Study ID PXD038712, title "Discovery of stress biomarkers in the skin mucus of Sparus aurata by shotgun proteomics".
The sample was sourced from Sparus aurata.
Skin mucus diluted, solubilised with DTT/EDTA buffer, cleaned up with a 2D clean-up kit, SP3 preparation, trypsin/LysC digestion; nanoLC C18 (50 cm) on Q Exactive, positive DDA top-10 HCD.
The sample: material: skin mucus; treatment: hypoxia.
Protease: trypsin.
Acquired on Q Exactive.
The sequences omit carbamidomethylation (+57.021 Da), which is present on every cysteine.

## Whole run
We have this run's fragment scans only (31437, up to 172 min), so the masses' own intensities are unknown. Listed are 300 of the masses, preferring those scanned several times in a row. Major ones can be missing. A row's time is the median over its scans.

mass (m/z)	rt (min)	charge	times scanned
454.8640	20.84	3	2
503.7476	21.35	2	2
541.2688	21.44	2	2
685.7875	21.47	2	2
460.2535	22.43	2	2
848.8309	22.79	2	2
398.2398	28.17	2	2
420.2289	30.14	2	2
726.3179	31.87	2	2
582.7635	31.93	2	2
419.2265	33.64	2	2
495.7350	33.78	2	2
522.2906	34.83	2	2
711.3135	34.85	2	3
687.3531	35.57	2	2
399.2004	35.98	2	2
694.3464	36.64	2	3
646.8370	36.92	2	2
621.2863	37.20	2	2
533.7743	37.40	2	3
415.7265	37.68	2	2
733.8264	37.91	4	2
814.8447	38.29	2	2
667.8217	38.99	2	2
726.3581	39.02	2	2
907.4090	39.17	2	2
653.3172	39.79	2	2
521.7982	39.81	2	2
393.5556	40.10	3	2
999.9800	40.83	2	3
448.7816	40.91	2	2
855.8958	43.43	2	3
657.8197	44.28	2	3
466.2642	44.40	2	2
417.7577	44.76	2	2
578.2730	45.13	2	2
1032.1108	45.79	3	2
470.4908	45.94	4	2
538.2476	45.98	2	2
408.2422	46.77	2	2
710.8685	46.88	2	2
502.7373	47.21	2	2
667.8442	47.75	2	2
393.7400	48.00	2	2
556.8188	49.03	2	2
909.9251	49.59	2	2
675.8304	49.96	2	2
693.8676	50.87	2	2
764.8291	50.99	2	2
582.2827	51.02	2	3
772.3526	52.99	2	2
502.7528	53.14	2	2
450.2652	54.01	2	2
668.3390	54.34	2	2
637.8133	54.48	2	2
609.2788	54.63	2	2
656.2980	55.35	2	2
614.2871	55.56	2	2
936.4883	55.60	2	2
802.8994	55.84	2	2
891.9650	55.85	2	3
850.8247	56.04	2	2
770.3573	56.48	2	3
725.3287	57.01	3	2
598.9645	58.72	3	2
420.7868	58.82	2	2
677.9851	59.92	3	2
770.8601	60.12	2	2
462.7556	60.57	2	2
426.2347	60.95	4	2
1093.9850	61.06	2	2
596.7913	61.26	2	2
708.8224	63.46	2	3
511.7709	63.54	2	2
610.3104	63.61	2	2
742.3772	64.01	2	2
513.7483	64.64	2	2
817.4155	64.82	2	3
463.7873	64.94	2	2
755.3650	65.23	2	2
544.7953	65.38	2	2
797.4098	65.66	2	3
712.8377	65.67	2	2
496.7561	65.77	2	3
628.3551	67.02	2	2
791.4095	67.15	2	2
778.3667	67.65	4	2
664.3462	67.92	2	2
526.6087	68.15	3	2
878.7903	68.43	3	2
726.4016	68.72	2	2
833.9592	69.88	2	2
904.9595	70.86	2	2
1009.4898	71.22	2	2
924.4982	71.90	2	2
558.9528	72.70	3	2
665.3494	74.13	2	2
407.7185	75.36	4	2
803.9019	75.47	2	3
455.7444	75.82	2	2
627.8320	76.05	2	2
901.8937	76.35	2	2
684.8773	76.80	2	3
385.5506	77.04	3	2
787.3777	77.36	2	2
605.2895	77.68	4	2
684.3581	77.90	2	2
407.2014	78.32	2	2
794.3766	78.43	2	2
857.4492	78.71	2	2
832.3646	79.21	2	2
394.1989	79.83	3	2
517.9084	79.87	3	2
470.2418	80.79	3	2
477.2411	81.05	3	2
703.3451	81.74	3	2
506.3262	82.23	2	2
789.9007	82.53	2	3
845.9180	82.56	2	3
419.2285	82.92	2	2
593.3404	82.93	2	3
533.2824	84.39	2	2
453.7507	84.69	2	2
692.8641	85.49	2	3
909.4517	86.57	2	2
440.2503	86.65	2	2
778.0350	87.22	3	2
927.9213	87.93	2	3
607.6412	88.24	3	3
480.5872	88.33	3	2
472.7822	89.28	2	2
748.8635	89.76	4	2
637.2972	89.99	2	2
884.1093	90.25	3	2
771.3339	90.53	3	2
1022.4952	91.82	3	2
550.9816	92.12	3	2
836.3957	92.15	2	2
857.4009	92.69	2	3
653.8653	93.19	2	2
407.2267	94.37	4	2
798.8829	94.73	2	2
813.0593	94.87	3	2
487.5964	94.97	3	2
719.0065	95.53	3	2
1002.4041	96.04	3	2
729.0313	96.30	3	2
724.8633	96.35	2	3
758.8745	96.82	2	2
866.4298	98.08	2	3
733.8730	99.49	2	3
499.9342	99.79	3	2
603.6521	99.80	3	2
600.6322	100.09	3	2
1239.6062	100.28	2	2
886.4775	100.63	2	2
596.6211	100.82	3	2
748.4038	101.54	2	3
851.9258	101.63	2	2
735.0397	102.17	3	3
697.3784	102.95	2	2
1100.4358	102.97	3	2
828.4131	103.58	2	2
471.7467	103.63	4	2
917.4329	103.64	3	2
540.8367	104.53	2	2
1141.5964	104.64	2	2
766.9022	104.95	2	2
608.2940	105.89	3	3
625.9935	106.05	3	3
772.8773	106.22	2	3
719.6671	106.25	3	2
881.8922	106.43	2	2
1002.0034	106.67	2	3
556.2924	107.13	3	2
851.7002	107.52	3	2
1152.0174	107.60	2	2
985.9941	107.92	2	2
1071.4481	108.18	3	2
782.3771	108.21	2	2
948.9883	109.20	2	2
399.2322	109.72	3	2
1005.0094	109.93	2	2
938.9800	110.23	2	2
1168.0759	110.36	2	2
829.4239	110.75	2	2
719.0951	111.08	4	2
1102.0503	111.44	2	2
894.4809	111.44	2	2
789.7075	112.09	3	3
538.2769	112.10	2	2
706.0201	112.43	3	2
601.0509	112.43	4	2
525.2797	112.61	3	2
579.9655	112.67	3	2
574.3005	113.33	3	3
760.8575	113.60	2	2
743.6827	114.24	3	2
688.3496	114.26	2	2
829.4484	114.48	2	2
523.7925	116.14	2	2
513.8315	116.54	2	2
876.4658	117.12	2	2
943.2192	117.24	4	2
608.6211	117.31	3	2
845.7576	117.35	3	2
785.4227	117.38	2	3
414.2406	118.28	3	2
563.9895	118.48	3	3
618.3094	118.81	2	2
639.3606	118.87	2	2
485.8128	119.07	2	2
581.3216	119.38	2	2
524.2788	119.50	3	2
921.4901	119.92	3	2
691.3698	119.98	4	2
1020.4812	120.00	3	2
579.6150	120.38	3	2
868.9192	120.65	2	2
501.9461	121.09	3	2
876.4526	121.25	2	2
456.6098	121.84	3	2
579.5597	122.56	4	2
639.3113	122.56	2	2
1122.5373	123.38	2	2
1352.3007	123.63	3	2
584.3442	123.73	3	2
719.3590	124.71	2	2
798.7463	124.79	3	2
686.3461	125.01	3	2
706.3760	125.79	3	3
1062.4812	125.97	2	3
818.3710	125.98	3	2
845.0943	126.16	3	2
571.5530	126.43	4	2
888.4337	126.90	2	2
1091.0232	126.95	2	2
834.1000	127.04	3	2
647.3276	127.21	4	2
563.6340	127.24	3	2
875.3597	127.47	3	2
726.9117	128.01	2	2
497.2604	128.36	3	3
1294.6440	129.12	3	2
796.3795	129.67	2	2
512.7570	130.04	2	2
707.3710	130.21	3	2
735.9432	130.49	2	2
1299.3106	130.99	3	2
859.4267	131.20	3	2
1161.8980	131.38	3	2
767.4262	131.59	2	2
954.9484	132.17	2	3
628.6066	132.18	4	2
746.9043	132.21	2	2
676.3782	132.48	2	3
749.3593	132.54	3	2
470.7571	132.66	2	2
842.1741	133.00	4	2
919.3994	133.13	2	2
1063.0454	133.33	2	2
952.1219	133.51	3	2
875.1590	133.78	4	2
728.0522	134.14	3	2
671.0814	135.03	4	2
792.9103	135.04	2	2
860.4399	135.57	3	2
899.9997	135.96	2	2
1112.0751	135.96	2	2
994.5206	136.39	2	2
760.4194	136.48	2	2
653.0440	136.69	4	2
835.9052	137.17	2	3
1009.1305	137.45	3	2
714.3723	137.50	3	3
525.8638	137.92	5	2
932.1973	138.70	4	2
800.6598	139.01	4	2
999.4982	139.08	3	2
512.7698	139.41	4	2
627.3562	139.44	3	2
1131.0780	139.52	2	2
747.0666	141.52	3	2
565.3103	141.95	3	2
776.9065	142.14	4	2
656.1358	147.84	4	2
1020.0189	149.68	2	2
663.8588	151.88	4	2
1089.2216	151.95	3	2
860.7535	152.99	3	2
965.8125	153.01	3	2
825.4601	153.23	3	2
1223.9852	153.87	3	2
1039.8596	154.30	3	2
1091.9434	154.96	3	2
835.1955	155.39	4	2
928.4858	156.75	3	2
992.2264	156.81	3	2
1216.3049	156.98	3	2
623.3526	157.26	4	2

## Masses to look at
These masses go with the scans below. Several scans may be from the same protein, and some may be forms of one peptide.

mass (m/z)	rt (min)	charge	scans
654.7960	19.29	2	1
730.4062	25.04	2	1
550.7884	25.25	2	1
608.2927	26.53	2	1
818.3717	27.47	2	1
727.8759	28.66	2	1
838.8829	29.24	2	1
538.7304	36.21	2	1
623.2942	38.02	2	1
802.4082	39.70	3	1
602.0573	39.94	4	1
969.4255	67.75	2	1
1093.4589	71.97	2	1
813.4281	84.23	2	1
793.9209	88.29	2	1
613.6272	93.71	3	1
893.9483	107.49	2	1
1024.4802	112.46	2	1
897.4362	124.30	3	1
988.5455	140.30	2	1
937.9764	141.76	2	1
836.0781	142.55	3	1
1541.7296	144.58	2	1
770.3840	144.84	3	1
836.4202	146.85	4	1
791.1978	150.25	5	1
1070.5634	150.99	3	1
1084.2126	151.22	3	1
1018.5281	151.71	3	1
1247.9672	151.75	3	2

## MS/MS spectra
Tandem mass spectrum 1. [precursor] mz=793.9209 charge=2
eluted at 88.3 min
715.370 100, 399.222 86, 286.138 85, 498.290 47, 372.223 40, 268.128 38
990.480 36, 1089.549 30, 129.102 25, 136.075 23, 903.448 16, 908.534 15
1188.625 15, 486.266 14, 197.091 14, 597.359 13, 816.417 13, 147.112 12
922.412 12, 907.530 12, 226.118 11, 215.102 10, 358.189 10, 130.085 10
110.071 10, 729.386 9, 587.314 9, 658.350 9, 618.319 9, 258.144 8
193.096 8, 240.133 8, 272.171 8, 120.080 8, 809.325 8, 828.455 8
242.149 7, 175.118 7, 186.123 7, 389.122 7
Interpreted peaks: 129.102 y1-H2O, 130.085 y1-NH3, 147.112 y1, 197.091 b2-H2O, 215.102 b2, 226.118 int PQ, 258.144 a3, 268.128 b3-H2O, 286.138 b3, 372.223 y3, 399.222 b4, 486.266 y4, 498.290 b5, 587.314 y5, 597.359 b6, 658.350 y6, 729.386 y7, 816.417 y8, 903.448 y9, 990.480 y10, 1089.549 y11, 1188.625 y12
Rank 1: [+42.0106]-ATALVVSSSAATNPQK (confidence 0.99)
Protein: Eukaryotic translation initiation factor 4ea (EIF4E, A0A671Y8W3)

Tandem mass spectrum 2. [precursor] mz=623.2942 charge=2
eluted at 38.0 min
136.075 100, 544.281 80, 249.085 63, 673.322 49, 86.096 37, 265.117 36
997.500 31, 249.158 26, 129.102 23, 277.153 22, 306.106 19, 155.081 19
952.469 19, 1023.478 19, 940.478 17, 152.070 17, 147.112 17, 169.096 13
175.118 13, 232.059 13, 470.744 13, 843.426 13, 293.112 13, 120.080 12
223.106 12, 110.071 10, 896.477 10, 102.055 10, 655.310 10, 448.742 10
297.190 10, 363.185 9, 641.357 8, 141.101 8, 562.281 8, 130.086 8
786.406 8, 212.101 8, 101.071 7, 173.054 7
Interpreted peaks: 101.071 imm(Q), 102.055 imm(E), 120.080 imm(F), 129.102 y1-H2O, 130.086 y1-NH3, 136.075 imm(Y), 147.112 y1, 265.117 a2, 293.112 b2, 363.185 y3, 562.281 y5, 952.469 y9
Rank 1: YEGSFVQASEK picked at isotope +1 (confidence 0.65)
Protein: Complement component 6, duplicate 2 (LOC115592262, A0A671WTN8), if the peptide is right

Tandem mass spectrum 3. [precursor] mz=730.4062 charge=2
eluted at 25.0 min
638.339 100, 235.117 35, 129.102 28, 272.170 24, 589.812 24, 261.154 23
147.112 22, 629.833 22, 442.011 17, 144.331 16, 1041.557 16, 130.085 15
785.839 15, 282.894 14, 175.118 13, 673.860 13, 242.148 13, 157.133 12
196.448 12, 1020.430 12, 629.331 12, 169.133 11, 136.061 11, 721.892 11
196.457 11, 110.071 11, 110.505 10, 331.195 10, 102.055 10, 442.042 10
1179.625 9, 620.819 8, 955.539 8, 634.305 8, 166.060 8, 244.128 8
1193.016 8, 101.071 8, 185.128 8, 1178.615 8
Interpreted peaks: 102.055 imm(E), 110.071 imm(H), 129.102 y1-H2O, 130.085 y1-NH3, 147.112 y1, 157.133 a2, 185.128 b2, 235.117 int PH, 244.128 y2-NH3, 261.154 y2, 589.812 y10++, 629.331 y11-H2O++, 629.833 y11-NH3++, 638.339 y11++, 673.860 y12++, 721.892 parent-NH3++, 955.539 b9-H2O, 1041.557 y9, 1178.615 y10, 1179.625 y10 isotope
Rank 1: IAPHTVRPTPENK (confidence 0.99)
Protein: Zinc finger protein 185 with LIM domain (znf185, A0A671VRK1)

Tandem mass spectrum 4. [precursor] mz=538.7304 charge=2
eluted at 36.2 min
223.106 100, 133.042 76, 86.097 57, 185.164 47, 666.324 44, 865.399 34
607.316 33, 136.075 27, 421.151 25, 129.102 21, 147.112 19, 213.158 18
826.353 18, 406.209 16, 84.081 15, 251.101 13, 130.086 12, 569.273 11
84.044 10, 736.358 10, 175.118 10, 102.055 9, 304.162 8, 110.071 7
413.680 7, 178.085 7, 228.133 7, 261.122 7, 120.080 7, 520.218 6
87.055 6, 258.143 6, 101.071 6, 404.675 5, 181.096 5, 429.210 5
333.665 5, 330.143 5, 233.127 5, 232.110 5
Interpreted peaks: 84.081 imm(K-NH3), 129.102 y1-H2O, 130.086 y1-NH3, 133.042 imm(C(cam)), 136.075 imm(Y), 147.112 y1, 223.106 a2, 251.101 b2, 333.665 y5++, 406.209 y3, 413.680 y6++, 421.151 int YCP, 520.218 int PYCV, 569.273 y4, 666.324 y5, 826.353 y6
Rank 1: SYCPYCVK (confidence 0.99)
Protein: thioredoxin-disulfide reductase (NADPH) (TXNRD3, A0A671UZH0)

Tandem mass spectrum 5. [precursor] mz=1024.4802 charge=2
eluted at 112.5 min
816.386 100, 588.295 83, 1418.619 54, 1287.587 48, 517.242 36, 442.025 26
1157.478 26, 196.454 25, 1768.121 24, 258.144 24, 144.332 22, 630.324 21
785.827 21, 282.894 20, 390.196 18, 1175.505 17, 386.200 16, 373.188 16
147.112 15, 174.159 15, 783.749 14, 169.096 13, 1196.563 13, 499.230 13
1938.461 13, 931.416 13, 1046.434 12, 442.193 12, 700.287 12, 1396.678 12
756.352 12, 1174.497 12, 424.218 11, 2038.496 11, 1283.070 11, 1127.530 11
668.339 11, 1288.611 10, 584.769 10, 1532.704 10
Interpreted peaks: 147.112 y1, 258.144 b3, 373.188 int QMI, 386.200 b4, 390.196 y4, 442.193 int PTGAD, 499.230 b5-H2O, 517.242 b5, 588.295 y6, 630.324 b6, 816.386 y8, 931.416 y9, 1046.434 y10, 1157.478 y11-NH3, 1174.497 y11, 1175.505 y11 isotope, 1287.587 y12, 1418.619 y13
Rank 1: TGVQMIMIQDDPMPTGADK (confidence 0.99)
Protein: Far upstream element (FUSE) binding protein 3 (FUBP3, A0A671YSK0)

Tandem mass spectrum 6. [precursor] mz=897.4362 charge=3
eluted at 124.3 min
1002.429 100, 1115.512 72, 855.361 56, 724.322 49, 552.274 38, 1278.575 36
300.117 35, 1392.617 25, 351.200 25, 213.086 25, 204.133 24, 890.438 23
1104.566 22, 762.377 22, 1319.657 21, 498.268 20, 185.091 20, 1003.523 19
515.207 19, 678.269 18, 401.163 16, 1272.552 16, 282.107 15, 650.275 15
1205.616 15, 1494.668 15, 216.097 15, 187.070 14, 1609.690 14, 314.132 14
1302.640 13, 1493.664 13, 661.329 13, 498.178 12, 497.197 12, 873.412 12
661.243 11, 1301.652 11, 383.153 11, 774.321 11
Interpreted peaks: 204.133 y2, 300.117 b3-H2O, 351.200 y3, 498.268 y4, 661.329 y5, 762.377 y6, 873.412 y7-NH3, 890.438 y7, 1003.523 y8, 1104.566 y9, 1205.616 y10, 1272.552 b12, 1301.652 y11-H2O, 1302.640 y11-NH3, 1319.657 y11
Rank 1: ESTEKPVEEGEGVNTTLQTYFFGK (confidence 0.90)
Protein: Mitochondrial calcium uptake 2 (MICU2, A0A671WPM2)

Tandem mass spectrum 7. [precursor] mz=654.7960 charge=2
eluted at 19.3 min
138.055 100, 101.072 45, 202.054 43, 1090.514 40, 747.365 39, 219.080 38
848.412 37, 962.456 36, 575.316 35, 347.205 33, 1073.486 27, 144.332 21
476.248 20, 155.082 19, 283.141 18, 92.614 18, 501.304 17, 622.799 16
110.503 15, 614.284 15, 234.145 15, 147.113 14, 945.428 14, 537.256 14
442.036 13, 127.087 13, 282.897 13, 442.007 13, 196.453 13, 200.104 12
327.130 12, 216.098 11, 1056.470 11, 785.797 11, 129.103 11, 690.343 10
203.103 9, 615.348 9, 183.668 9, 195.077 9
Interpreted peaks: 101.072 imm(Q), 155.082 b2-CH4SO, 219.080 b2, 283.141 b3-CH4SO, 347.205 y3, 476.248 y4, 575.316 y5, 622.799 parent-CH4SO++, 690.343 y6, 747.365 y7, 848.412 y8, 945.428 y9-NH3, 962.456 y9, 1073.486 y10-NH3, 1090.514 y10
Rank 1: AM[+15.9949]QNTGDVETAR (confidence 0.99)
Protein: a variant or close relative of Catenin (cadherin-associated protein), beta 1 (CTNNB1, A0A671X4Y6)

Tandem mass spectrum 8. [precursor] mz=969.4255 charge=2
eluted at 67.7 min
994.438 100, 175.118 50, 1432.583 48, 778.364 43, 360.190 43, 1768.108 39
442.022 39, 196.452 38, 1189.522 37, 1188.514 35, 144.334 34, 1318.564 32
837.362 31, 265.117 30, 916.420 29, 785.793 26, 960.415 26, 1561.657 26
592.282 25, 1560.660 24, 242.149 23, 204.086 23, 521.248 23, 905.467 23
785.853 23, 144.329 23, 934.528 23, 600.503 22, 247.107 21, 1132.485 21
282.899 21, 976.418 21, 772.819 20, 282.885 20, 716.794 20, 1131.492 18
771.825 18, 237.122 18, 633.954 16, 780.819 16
Interpreted peaks: 175.118 y1, 237.122 a2, 242.149 int IQ, 247.107 b2-H2O, 265.117 b2, 360.190 b3-H2O, 521.248 y4, 592.282 y5, 716.794 y12++, 771.825 y13-H2O++, 778.364 y6, 780.819 y13++, 837.362 y14++, 960.415 parent-H2O++, 976.418 y8-H2O, 994.438 y8, 1131.492 y9, 1188.514 y10, 1189.522 y10 isotope, 1432.583 y12, 1560.660 y13, 1561.657 y13 isotope
Rank 1: YTIQDEGHSEWASCVR (confidence 0.99)
Protein: Small ribosomal subunit protein RACK1 (RACK1, A0A671VDH3)

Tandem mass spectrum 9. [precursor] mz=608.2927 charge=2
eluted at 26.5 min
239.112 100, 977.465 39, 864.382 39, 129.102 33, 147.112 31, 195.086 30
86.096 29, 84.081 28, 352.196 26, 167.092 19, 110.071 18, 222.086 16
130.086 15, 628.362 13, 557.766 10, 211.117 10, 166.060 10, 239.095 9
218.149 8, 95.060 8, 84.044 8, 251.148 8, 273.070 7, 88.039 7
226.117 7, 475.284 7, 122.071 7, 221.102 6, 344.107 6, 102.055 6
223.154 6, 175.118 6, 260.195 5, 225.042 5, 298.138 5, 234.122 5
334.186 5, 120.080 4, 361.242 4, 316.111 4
Interpreted peaks: 84.081 imm(K-NH3), 86.096 imm(L/I), 88.039 imm(D), 110.071 imm(H), 129.102 y1-H2O, 130.086 y1-NH3, 147.112 y1, 211.117 a2, 221.102 b2-H2O, 223.154 int HL-CO, 239.112 b2, 251.148 int HL, 260.195 y2, 334.186 b3-H2O, 352.196 b3, 361.242 y3, 475.284 y4, 557.766 y10++, 864.382 y8, 977.465 y9
Rank 1: THLGGCDNTLK (confidence 0.99)
Protein: thioredoxin-disulfide reductase (NADPH) (TXNRD3, A0A671UZH0)

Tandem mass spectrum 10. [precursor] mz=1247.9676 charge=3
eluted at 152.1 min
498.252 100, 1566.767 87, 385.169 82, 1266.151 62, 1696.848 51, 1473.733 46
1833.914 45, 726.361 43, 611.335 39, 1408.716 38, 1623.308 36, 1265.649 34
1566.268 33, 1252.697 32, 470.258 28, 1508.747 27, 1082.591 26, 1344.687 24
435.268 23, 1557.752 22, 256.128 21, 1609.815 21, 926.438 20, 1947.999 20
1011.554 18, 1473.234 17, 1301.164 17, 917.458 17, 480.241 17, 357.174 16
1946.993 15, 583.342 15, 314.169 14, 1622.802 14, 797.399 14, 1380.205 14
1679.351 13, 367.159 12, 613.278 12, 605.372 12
Interpreted peaks: 256.128 b3, 314.169 int AEL, 357.174 a4, 367.159 b4-H2O, 385.169 b4, 435.268 y3, 470.258 a5, 480.241 b5-H2O, 498.252 b5, 583.342 a6, 605.372 y5, 611.335 b6, 726.361 b7, 797.399 b8, 917.458 y17++, 926.438 b9, 1011.554 y9, 1082.591 y10, 1252.697 y12, 1265.649 y23++, 1266.151 y23++ isotope, 1301.164 y24++, 1344.687 y25++, 1380.205 y26++, 1408.716 y27++, 1473.234 y28++, 1473.733 y28++ isotope, 1508.747 y29++, 1557.752 y30-NH3++, 1566.268 y30++, 1566.767 y30++ isotope, 1609.815 y15, 1622.802 y31++, 1623.308 y31++ isotope, 1679.351 y32++, 1696.848 y16, 1833.914 y17, 1946.993 y18, 1947.999 y18 isotope
Rank 1: PSAELIDAEGASAPLMELLHSNNEGIATYAAAVLFR (confidence 0.90)

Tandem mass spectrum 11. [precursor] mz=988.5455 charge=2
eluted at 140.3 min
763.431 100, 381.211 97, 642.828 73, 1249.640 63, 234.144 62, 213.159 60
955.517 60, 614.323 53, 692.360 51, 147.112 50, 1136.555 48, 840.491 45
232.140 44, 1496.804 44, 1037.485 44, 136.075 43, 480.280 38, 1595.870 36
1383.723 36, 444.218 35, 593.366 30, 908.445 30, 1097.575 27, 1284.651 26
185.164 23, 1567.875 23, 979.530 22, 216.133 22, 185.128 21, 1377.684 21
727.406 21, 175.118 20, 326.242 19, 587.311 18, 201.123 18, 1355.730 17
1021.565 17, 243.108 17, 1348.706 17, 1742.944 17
Interpreted peaks: 147.112 y1, 185.164 int VL-CO, 213.159 int VL, 216.133 y2-H2O, 234.144 y2, 243.108 int NQ, 381.211 y3, 480.280 y4, 593.366 y5, 614.323 b5, 642.828 b11++, 692.360 b12++, 727.406 b6, 840.491 b7, 955.517 b8, 979.530 parent-H2O++, 1021.565 y9, 1284.651 b11, 1355.730 a12, 1383.723 b12, 1496.804 b13, 1567.875 a14, 1595.870 b14, 1742.944 b15
Rank 1: TRIQDLIDSNQVLVFSK (confidence 0.99)
Protein: thioredoxin-disulfide reductase (NADPH) (TXNRD3, A0A671UZH0)

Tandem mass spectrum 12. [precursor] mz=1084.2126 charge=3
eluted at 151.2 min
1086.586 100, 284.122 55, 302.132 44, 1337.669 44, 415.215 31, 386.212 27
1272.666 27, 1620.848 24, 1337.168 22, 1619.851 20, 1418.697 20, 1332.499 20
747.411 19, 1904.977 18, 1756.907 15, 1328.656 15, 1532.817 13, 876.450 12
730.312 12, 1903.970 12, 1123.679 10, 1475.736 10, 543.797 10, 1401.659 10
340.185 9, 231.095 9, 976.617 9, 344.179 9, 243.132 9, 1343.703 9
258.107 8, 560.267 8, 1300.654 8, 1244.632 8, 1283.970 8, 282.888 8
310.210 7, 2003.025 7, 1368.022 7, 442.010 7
Interpreted peaks: 231.095 int TE, 243.132 int EL, 258.107 int QE, 284.122 b3-H2O, 302.132 b3, 340.185 int PLE, 344.179 int TEL, 386.212 y3, 415.215 b4, 543.797 y9++, 560.267 b5-H2O, 747.411 y6, 876.450 y7, 1086.586 y9, 1244.632 y20++, 1272.666 y10, 1328.656 y22-NH3++, 1337.168 y22++, 1337.669 y22++ isotope, 1418.697 y23++, 1532.817 y12, 1619.851 y13, 1620.848 y13 isotope, 1756.907 y14, 1903.970 y15, 1904.977 y15 isotope, 2003.025 y16
Rank 1: ATELYGQENIEVFHSLFWPLEFTLPNR (confidence 0.99)
Protein: thioredoxin-disulfide reductase (NADPH) (TXNRD3, A0A671UZH0)

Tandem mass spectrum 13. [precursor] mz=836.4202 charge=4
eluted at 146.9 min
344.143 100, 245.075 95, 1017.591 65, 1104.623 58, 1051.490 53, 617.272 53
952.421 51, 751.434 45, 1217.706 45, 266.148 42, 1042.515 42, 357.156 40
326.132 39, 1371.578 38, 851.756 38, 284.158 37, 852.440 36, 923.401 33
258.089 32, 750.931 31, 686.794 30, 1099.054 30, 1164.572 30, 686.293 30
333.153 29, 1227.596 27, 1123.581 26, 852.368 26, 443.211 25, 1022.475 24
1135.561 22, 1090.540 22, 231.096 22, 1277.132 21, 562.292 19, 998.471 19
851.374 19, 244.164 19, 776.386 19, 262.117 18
Interpreted peaks: 245.075 b2, 266.148 int SVP-H2O, 284.158 int SVP, 326.132 b3-H2O, 344.143 b3, 357.156 int VPC, 617.272 y5, 851.756 y23+++, 1042.515 y19++, 1090.540 y9, 1099.054 y20++, 1227.596 y10, 1277.132 y23++
Rank 1: DEVFLSVPCVLGNSGLTDVIHMTLKPDEEK (confidence 0.90)
Protein: L-lactate dehydrogenase (LDHA, A0A671XTK9)

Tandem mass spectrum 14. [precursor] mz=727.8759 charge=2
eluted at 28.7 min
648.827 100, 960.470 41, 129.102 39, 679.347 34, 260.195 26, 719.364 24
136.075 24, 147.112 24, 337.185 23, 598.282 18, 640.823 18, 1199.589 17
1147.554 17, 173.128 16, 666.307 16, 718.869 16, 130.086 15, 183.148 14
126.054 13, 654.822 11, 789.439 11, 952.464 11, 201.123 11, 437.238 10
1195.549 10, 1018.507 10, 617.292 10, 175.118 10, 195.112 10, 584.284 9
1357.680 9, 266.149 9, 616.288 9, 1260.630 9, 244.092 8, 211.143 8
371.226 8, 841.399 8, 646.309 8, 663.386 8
Interpreted peaks: 129.102 y1-H2O, 130.086 y1-NH3, 147.112 y1, 183.148 int PI-CO, 195.112 b2, 211.143 int PI, 244.092 int EN, 260.195 y2, 371.226 y3-H2O, 437.238 b4, 598.282 b11++, 646.309 b12-NH3++, 654.822 b12++, 666.307 b6, 679.347 y12++, 718.869 parent-H2O++, 719.364 parent-NH3++, 789.439 y7, 952.464 b9, 1018.507 y9, 1147.554 y10, 1195.549 b11, 1260.630 y11, 1357.680 y12
Rank 1: PPIENDTGKNELK (confidence 0.99)
Protein: thioredoxin-disulfide reductase (NADPH) (TXNRD3, A0A671UZH0)

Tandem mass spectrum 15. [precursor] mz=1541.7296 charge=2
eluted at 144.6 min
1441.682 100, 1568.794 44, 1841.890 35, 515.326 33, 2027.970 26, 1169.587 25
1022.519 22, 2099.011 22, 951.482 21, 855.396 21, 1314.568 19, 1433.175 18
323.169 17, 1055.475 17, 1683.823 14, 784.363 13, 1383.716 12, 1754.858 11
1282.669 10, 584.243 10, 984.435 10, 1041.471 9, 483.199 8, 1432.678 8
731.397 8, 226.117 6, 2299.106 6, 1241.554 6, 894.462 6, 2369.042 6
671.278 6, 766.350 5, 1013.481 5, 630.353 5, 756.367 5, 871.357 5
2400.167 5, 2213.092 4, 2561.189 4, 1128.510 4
Interpreted peaks: 226.117 int PQ, 323.169 int PPQ, 483.199 int PPQC, 515.326 y4, 584.243 int PPQCT, 630.353 y5, 671.278 int PPQCTS, 731.397 y6, 871.357 b8, 894.462 y7, 951.482 y8, 984.435 b9, 1022.519 y9, 1055.475 b10, 1169.587 y10, 1241.554 b11, 1282.669 y11, 1383.716 y12, 1432.678 y26-H2O++, 1433.175 y26-NH3++, 1441.682 y26++, 1568.794 y14, 1683.823 y15, 1754.858 y16, 1841.890 y17, 2027.970 y18, 2099.011 y19, 2299.106 y21, 2400.167 y22
Rank 1: AEPPQCTSLAWSADGQTLFAGYTDNLIR (confidence 0.99)
Protein: Small ribosomal subunit protein RACK1 (RACK1, A0A671VDH3)

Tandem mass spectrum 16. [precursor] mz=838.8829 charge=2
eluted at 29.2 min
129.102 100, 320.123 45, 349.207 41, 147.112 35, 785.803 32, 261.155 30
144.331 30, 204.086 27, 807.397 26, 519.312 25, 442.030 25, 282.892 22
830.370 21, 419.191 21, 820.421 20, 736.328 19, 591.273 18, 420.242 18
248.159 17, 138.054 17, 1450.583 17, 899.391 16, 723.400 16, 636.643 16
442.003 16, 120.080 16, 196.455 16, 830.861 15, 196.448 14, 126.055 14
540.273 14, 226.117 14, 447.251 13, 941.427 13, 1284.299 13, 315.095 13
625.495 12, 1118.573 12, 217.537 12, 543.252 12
Interpreted peaks: 129.102 y1-H2O, 147.112 y1, 261.155 y2, 447.251 y4, 736.328 y6, 830.370 parent-NH3++, 899.391 y7, 941.427 b8
Rank 1: KVDSGQYYCESVNK (confidence 0.90)
Protein: Junctional adhesion molecule A (f11r.1, A0A671YGY1)

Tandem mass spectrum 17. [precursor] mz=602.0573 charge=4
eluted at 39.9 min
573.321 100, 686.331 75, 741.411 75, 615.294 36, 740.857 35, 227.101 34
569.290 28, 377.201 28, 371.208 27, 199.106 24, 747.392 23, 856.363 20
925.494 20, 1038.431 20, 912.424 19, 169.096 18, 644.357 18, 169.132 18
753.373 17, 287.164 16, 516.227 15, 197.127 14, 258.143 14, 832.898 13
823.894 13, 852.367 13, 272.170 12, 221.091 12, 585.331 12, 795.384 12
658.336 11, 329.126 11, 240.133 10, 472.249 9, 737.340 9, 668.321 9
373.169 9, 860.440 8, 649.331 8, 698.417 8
Interpreted peaks: 169.096 int AP, 169.132 int PV-CO, 197.127 int PV, 199.106 int PE-CO, 227.101 int PE, 240.133 b2-H2O, 258.143 b2, 287.164 y5++, 371.208 y7++, 373.169 int KED, 377.201 y3, 516.227 b4, 569.290 int PVKED, 573.321 y5, 615.294 b5, 644.357 y6, 649.331 y12++, 658.336 a6, 668.321 b6-H2O, 686.331 b6, 740.857 b13++, 741.411 y7, 747.392 y14++, 823.894 b15-H2O++, 832.898 b15++, 860.440 y16++, 912.424 b8, 925.494 y9
Rank 1: KEEEVAPEPVKEDPSPAPVTEK (confidence 0.99)
Protein: Zinc finger protein 185 with LIM domain (znf185, A0A671VRK1)

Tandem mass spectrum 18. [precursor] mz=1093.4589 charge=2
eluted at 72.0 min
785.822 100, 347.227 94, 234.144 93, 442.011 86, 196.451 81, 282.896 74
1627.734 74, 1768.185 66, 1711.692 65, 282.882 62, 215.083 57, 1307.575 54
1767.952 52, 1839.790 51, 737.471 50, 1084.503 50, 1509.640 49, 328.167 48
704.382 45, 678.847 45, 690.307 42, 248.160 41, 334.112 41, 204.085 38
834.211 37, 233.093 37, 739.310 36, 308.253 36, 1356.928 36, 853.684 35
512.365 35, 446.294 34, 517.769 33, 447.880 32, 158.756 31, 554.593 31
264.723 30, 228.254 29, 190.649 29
Interpreted peaks: 215.083 b2-H2O, 233.093 b2, 248.160 y2, 328.167 b3-H2O, 347.227 y3, 446.294 y4, 704.382 y6, 1307.575 y11, 1509.640 y13, 1711.692 y15
Rank 1: MTLESDSDTEDEEEEVVTK (confidence 0.90)
Protein: Protein phosphatase 1 regulatory subunit 37 (PPP1R37, A0A671W347)

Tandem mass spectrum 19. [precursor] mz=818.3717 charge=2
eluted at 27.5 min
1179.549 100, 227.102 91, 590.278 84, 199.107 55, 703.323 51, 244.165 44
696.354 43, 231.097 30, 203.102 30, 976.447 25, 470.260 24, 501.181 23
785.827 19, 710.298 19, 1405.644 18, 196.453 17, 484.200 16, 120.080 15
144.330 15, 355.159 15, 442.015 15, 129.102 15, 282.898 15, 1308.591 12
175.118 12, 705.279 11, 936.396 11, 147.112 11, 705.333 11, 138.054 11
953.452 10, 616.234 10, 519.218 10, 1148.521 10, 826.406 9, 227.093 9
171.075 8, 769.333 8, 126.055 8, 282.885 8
Interpreted peaks: 129.102 y1-H2O, 147.112 y1, 199.107 int EP-CO, 203.102 a2, 227.102 int EP, 231.097 b2, 244.165 y2, 355.159 int PEQ, 470.260 y4, 484.200 int EPEQ, 590.278 y10++, 696.354 y6, 703.323 y12++, 710.298 int PEPEQE, 953.452 y8, 1179.549 y10, 1308.591 y11, 1405.644 y12
Rank 1: TEPEPEQEPEPEPK (confidence 0.99)
Protein: Zinc finger protein 185 with LIM domain (znf185, A0A671VRK1)

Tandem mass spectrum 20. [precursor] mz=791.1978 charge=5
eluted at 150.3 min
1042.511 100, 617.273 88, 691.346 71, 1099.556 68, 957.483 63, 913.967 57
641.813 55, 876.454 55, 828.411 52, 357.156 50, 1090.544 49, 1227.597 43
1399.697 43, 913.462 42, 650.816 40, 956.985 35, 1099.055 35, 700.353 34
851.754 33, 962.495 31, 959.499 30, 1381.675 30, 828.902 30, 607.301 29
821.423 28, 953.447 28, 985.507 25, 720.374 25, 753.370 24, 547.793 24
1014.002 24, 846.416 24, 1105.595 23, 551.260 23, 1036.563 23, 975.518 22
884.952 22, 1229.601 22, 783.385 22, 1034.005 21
Against scan 13, the neutral mass is about 609.30 Da heavier. The peaks in common include that scan's y5, y9, y10, y19++, y20++ and y23+++. Moved by the same mass: scan 13's b3 to 953.447 (b9 here).
Interpreted peaks: 357.156 int VPC, 607.301 b11++, 617.273 y5, 641.813 b12-H2O++, 650.816 b12++, 691.346 b13-H2O++, 700.353 b13++, 720.374 y12++, 828.411 y14++, 828.902 b15++, 851.754 y23+++, 876.454 y15-NH3++, 884.952 y15++, 913.462 y16++, 913.967 y16++ isotope, 953.447 b9, 956.985 y17++, 957.483 y17++ isotope, 959.499 y8, 1014.002 y18++, 1034.005 y19-NH3++, 1042.511 y19++, 1090.544 y9, 1099.055 y20++, 1099.556 y20++ isotope, 1227.597 y10, 1381.675 b13-H2O, 1399.697 b13
Rank 1: GMHGVKDEVFLSVPCVLGNSGLTDVIHMTLKPDEEK (confidence 0.90)
Protein: L-lactate dehydrogenase (LDHA, A0A671XTK9)

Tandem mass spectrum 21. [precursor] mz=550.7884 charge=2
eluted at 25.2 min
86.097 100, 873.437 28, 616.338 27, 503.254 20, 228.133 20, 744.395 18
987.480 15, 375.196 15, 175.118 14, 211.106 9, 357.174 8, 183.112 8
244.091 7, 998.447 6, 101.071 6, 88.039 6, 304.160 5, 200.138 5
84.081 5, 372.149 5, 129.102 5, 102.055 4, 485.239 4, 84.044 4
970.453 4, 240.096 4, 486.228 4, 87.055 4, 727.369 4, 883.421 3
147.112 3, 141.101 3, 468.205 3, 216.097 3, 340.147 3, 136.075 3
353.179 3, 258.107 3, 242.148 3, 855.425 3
Interpreted peaks: 84.044 imm(E-H2O), 86.097 imm(L/I), 87.055 imm(N), 101.071 imm(Q), 102.055 imm(E), 175.118 y1, 200.138 a2, 211.106 b2-NH3, 216.097 int NE-CO, 228.133 b2, 240.096 int EQ-H2O, 242.148 int QI, 244.091 int NE, 258.107 int EQ, 340.147 b3-NH3, 357.174 b3, 372.149 int NEQ, 375.196 y3, 468.205 b4-NH3, 486.228 y4-NH3, 503.254 y4, 616.338 y5, 727.369 y6-NH3, 744.395 y6, 873.437 y7, 970.453 y8-NH3, 987.480 y8
Rank 1: LNEQIQQ[+0.9840]AR (confidence 0.65); else LNQEIQQ[+0.9840]AR (confidence 0.05)
The order of two neighbouring residues is in doubt.

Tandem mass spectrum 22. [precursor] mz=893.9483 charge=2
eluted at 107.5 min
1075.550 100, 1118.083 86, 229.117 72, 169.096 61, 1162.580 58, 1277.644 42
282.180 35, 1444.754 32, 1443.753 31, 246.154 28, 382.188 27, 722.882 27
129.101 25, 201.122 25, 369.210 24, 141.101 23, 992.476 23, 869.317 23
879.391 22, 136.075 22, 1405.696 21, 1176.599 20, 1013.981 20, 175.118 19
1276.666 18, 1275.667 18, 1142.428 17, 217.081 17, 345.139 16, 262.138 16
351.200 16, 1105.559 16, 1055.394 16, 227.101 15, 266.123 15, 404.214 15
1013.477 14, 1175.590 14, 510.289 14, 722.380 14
Interpreted peaks: 175.118 y1, 246.154 y2, 382.188 b3, 879.391 y8, 992.476 y9, 1105.559 y10, 1176.599 y11, 1277.644 y12, 1405.696 y13
Rank 1: LMHQTALLSTAMQDAR (confidence 0.99)
Protein: thioredoxin-disulfide reductase (NADPH) (TXNRD3, A0A671UZH0)
Likely interfering peptide: VELPALSPTMQTGTIAR, charge 2, m/z 892.98; its peaks: 229.117 b2, 510.289 b5, 1075.550 y10, 1162.580 y11, 1275.667 y12, 1443.753 y14

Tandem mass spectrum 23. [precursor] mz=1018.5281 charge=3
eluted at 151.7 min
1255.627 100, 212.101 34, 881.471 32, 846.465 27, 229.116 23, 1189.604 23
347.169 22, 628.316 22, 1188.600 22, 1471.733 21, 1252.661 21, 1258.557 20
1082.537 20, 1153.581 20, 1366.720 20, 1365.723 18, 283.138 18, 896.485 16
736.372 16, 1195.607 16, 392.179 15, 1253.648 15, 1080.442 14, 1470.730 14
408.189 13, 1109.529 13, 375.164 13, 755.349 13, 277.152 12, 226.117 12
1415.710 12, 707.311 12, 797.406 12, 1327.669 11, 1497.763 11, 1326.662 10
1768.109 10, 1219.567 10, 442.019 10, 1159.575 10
Interpreted peaks: 212.101 int PGG, 226.117 int APG, 283.138 int APGG, 375.164 int PGGY, 408.189 int YPF, 628.316 y11++, 797.406 b7, 881.471 y7, 896.485 b8, 1082.537 b10, 1153.581 b11, 1255.627 y11, 1326.662 y12, 1327.669 y12 isotope, 1415.710 b13, 1470.730 y27++
Rank 1: LGWPLTEVGEAVYLAQAPGGYPFYLVDK (confidence 0.90)
Protein: Glyoxalase domain-containing protein 4 (GLOD4, A0A671TI13)

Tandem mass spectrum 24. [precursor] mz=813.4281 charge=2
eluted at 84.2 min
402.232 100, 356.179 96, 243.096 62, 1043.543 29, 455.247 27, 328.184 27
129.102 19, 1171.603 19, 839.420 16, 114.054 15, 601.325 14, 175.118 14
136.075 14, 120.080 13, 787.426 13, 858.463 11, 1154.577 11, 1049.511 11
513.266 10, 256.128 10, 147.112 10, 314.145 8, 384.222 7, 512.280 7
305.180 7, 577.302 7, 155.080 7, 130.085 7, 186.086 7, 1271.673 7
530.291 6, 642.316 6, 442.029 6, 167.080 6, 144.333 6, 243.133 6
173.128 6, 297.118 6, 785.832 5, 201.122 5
Interpreted peaks: 114.054 b1, 129.102 y1-H2O, 130.085 y1-NH3, 147.112 y1, 155.080 int PG, 186.086 int QG, 243.096 b2, 243.133 int EL, 256.128 int PGT, 305.180 y3, 314.145 int QGQ, 328.184 a3, 356.179 b3, 384.222 y4-H2O, 402.232 y4, 455.247 b4, 512.280 y5-H2O, 513.266 y5-NH3, 530.291 y5, 577.302 y12-H2O++, 601.325 y6, 787.426 y8, 839.420 b8, 858.463 y9, 1043.543 y11, 1154.577 y12-NH3, 1171.603 y12
Rank 1: [+42.0106]-AELVQGQASVAQPGTK (confidence 0.99)
Protein: Far upstream element (FUSE) binding protein 3 (FUBP3, A0A671YSK0)

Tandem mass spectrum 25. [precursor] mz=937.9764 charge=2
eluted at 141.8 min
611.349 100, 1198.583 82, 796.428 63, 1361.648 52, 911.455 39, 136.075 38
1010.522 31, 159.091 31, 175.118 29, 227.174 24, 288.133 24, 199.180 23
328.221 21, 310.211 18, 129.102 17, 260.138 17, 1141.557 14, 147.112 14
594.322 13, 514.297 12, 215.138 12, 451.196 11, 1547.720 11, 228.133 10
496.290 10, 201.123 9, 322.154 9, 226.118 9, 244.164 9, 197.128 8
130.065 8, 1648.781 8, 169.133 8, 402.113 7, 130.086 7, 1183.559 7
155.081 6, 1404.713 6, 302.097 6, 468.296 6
Interpreted peaks: 136.075 imm(Y), 159.091 imm(W), 175.118 y1, 197.128 int LT-H2O, 199.180 a2, 215.138 int LT, 226.118 int QP, 227.174 b2, 260.138 int TW-CO, 288.133 int TW, 310.211 b3-H2O, 328.221 b3, 451.196 int TWY, 496.290 b4-H2O, 514.297 b4, 594.322 y5-NH3, 611.349 y5, 796.428 y7, 911.455 y8, 1010.522 y9, 1141.557 y10, 1198.583 y11, 1361.648 b12, 1547.720 y13, 1648.781 y14
Rank 1: LLTWYGMVDGQPPLER (confidence 0.99)
Protein: ubiquitinyl hydrolase 1 (USP11, A0A671YX24)

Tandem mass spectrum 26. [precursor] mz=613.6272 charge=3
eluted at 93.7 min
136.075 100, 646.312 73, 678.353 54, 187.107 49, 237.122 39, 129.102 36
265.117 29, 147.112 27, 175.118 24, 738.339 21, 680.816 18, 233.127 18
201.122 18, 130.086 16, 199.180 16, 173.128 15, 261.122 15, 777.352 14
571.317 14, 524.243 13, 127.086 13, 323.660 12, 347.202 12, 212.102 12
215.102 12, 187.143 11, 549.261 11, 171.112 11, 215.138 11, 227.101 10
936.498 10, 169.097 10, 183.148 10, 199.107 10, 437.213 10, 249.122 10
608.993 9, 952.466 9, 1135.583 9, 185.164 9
Interpreted peaks: 136.075 imm(Y), 171.112 int TP-CO, 175.118 y1, 187.143 int IT-CO, 199.107 int TP, 215.138 int IT, 237.122 a2, 265.117 b2, 323.660 y6++, 347.202 y3, 437.213 int PPGQG, 549.261 y5, 646.312 y6, 680.816 y13++, 777.352 y7
Rank 1: TYITPPGQGFMPSDTAR (confidence 0.90)
Protein: N(6)-L-threonylcarbamoyladenine synthase (OSGEP, A0A671VPK1)

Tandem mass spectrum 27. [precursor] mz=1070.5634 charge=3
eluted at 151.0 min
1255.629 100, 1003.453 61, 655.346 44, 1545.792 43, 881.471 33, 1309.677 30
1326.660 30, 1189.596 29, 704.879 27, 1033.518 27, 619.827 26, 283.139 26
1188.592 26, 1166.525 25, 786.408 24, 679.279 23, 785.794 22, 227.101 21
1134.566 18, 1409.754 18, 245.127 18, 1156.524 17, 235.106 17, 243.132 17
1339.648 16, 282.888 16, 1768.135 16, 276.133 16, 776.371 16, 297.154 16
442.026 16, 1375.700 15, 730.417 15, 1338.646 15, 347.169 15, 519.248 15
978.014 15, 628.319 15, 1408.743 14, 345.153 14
Against scan 23, this peptide measures about 156.11 Da heavier. The peaks in common include scan 23's y7, y11, y11++ and y12. Moved by the same mass: that scan's b11 to 1309.677 (b12 here).
Interpreted peaks: 283.139 int APGG, 297.154 int QAP, 619.827 b11++, 628.319 y11++, 655.346 b12++, 704.879 b13++, 786.408 b14++, 881.471 y7, 978.014 b18++, 1255.629 y11, 1309.677 b12, 1326.660 y12, 1408.743 b13, 1409.754 b13 isotope
Rank 1: RLGWPLTEVGEAVYLAQAPGGYPFYLVDK (confidence 0.90)
Protein: Glyoxalase domain-containing protein 4 (GLOD4, A0A671TI13)

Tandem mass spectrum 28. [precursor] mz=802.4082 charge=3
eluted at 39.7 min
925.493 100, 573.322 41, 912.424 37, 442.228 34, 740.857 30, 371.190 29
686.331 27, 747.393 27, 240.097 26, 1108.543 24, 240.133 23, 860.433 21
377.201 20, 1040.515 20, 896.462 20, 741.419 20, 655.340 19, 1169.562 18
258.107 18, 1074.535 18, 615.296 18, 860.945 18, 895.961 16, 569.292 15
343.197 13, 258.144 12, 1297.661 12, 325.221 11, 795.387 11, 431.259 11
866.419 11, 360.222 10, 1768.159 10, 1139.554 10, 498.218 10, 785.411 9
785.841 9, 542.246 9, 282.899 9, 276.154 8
The same neutral mass as scan 17, in a different charge state and at about the same time. Shared peaks include scan 17's b8, b13++, y3, y5, y7, y9, y14++ and y16++.
Interpreted peaks: 240.133 b2-H2O, 258.144 b2, 276.154 y2, 325.221 int PVK, 377.201 y3, 498.218 b4-H2O, 569.292 int PVKED, 573.322 y5, 615.296 b5, 686.331 b6, 740.857 b13++, 741.419 y7, 747.393 y14++, 860.433 y16++, 895.961 y17++, 896.462 y17++ isotope, 912.424 b8, 925.493 y9, 1040.515 y10, 1074.535 y20++, 1108.543 b10, 1169.562 y11, 1297.661 y12
Rank 1: KEEEVAPEPVKEDPSPAPVTEK (confidence 0.99)
Protein: Zinc finger protein 185 with LIM domain (znf185, A0A671VRK1)

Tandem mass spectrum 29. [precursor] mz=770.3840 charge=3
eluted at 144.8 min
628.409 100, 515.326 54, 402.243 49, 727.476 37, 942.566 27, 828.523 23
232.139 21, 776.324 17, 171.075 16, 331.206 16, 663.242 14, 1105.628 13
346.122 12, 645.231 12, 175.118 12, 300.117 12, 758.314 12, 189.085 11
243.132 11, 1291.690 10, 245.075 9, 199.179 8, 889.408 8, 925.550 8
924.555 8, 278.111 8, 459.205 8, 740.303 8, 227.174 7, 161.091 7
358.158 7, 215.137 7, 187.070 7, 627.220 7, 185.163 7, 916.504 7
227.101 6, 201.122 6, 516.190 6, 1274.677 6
Interpreted peaks: 161.091 a2, 171.075 b2-H2O, 175.118 y1, 187.070 int EG, 189.085 b2, 199.179 int II-CO, 201.122 int TV, 215.137 int EI-CO, 227.174 int II, 232.139 y2, 243.132 int EI, 245.075 int DE, 278.111 int YN, 300.117 b3-H2O, 331.206 y3, 346.122 int ETD, 358.158 int DEI, 402.243 y4, 459.205 int TDEI, 515.326 y5, 516.190 b5-H2O, 628.409 y6, 645.231 b6-H2O, 663.242 b6, 727.476 y7, 758.314 b7-H2O, 776.324 b7, 828.523 y8, 889.408 b8, 924.555 y9-H2O, 925.550 y9-H2O isotope, 942.566 y9, 1105.628 y10, 1291.690 y12
Rank 1: STETDEIIEGEYNTVLIAVGR (confidence 0.90)
Protein: thioredoxin-disulfide reductase (NADPH) (TXNRD3, A0A671UZH0)

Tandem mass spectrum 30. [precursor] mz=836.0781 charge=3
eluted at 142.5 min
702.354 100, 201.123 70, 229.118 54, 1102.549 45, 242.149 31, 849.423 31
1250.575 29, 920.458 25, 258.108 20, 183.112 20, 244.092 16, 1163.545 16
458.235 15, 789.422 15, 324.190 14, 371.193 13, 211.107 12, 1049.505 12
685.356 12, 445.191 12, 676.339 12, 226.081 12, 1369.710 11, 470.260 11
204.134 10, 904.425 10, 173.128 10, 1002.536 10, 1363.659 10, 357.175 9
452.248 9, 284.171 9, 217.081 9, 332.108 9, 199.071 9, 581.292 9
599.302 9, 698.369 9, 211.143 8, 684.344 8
Interpreted peaks: no ion series assigned
Rank 1: none found

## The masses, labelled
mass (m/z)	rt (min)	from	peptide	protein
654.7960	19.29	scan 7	AM[+15.9949]QNTGDVETAR	a variant or close relative of CTNNB1
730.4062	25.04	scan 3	IAPHTVRPTPENK	znf185
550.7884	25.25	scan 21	LNEQIQQ[+0.9840]AR (uncertain)	-
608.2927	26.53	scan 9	THLGGCDNTLK	TXNRD3
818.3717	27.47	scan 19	TEPEPEQEPEPEPK	znf185
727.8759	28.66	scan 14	PPIENDTGKNELK	TXNRD3
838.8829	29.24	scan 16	KVDSGQYYCESVNK	f11r.1
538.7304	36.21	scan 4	SYCPYCVK	TXNRD3
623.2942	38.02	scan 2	YEGSFVQASEK picked at isotope +1 (uncertain)	Complement component 6, duplicate 2 (A0A671WTN8), if the peptide is right
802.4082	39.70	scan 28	KEEEVAPEPVKEDPSPAPVTEK	znf185
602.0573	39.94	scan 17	KEEEVAPEPVKEDPSPAPVTEK	znf185
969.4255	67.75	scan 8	YTIQDEGHSEWASCVR	RACK1
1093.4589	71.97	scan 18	MTLESDSDTEDEEEEVVTK	PPP1R37
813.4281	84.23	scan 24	[+42.0106]-AELVQGQASVAQPGTK	FUBP3
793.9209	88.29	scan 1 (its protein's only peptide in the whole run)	[+42.0106]-ATALVVSSSAATNPQK	EIF4E (rests on one peptide)
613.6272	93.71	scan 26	TYITPPGQGFMPSDTAR	OSGEP
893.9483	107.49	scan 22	LMHQTALLSTAMQDAR	TXNRD3
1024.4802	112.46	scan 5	TGVQMIMIQDDPMPTGADK	FUBP3
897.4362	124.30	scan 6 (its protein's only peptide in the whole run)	ESTEKPVEEGEGVNTTLQTYFFGK	MICU2 (rests on one peptide)
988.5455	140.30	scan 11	TRIQDLIDSNQVLVFSK	TXNRD3
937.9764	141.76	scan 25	LLTWYGMVDGQPPLER	USP11
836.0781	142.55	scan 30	unlabelled	-
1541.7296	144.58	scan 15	AEPPQCTSLAWSADGQTLFAGYTDNLIR	RACK1
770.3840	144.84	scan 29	STETDEIIEGEYNTVLIAVGR	TXNRD3
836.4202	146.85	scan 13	DEVFLSVPCVLGNSGLTDVIHMTLKPDEEK	LDHA
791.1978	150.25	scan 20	GMHGVKDEVFLSVPCVLGNSGLTDVIHMTLKPDEEK	LDHA
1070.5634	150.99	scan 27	RLGWPLTEVGEAVYLAQAPGGYPFYLVDK	GLOD4
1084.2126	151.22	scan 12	ATELYGQENIEVFHSLFWPLEFTLPNR	TXNRD3
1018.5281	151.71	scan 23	LGWPLTEVGEAVYLAQAPGGYPFYLVDK	GLOD4
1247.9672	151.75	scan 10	PSAELIDAEGASAPLMELLHSNNEGIATYAAAVLFR	-

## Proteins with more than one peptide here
- Scans 3, 17, 19 and 28: 3 peptides of Zinc finger protein 185 with LIM domain (znf185, A0A671VRK1). These scans cover residues 121-133, 250-271 and 624-637 of its 1139 residues.
- Scans 4, 9, 11, 12, 14, 22 and 29: 7 peptides of thioredoxin-disulfide reductase (NADPH) (TXNRD3, A0A671UZH0). These scans cover residues 16-53, 99-109, 185-200, 389-409 and 506-532 of its 608 residues.
- Scans 5 and 24: 2 peptides of Far upstream element (FUSE) binding protein 3 (FUBP3, A0A671YSK0). These scans cover residues 5-20 and 193-211 of its 565 residues.
- Scans 8 and 15: 2 peptides of Small ribosomal subunit protein RACK1 (RACK1, A0A671VDH3). These scans cover residues 140-155 and 281-308 of its 317 residues.
- Scans 13 and 20: 2 peptides of L-lactate dehydrogenase (LDHA, A0A671XTK9). These scans cover residues 304-339 of its 357 residues.
- Scans 23 and 27: 2 peptides of Glyoxalase domain-containing protein 4 (GLOD4, A0A671TI13). These scans cover residues 140-168 of its 336 residues.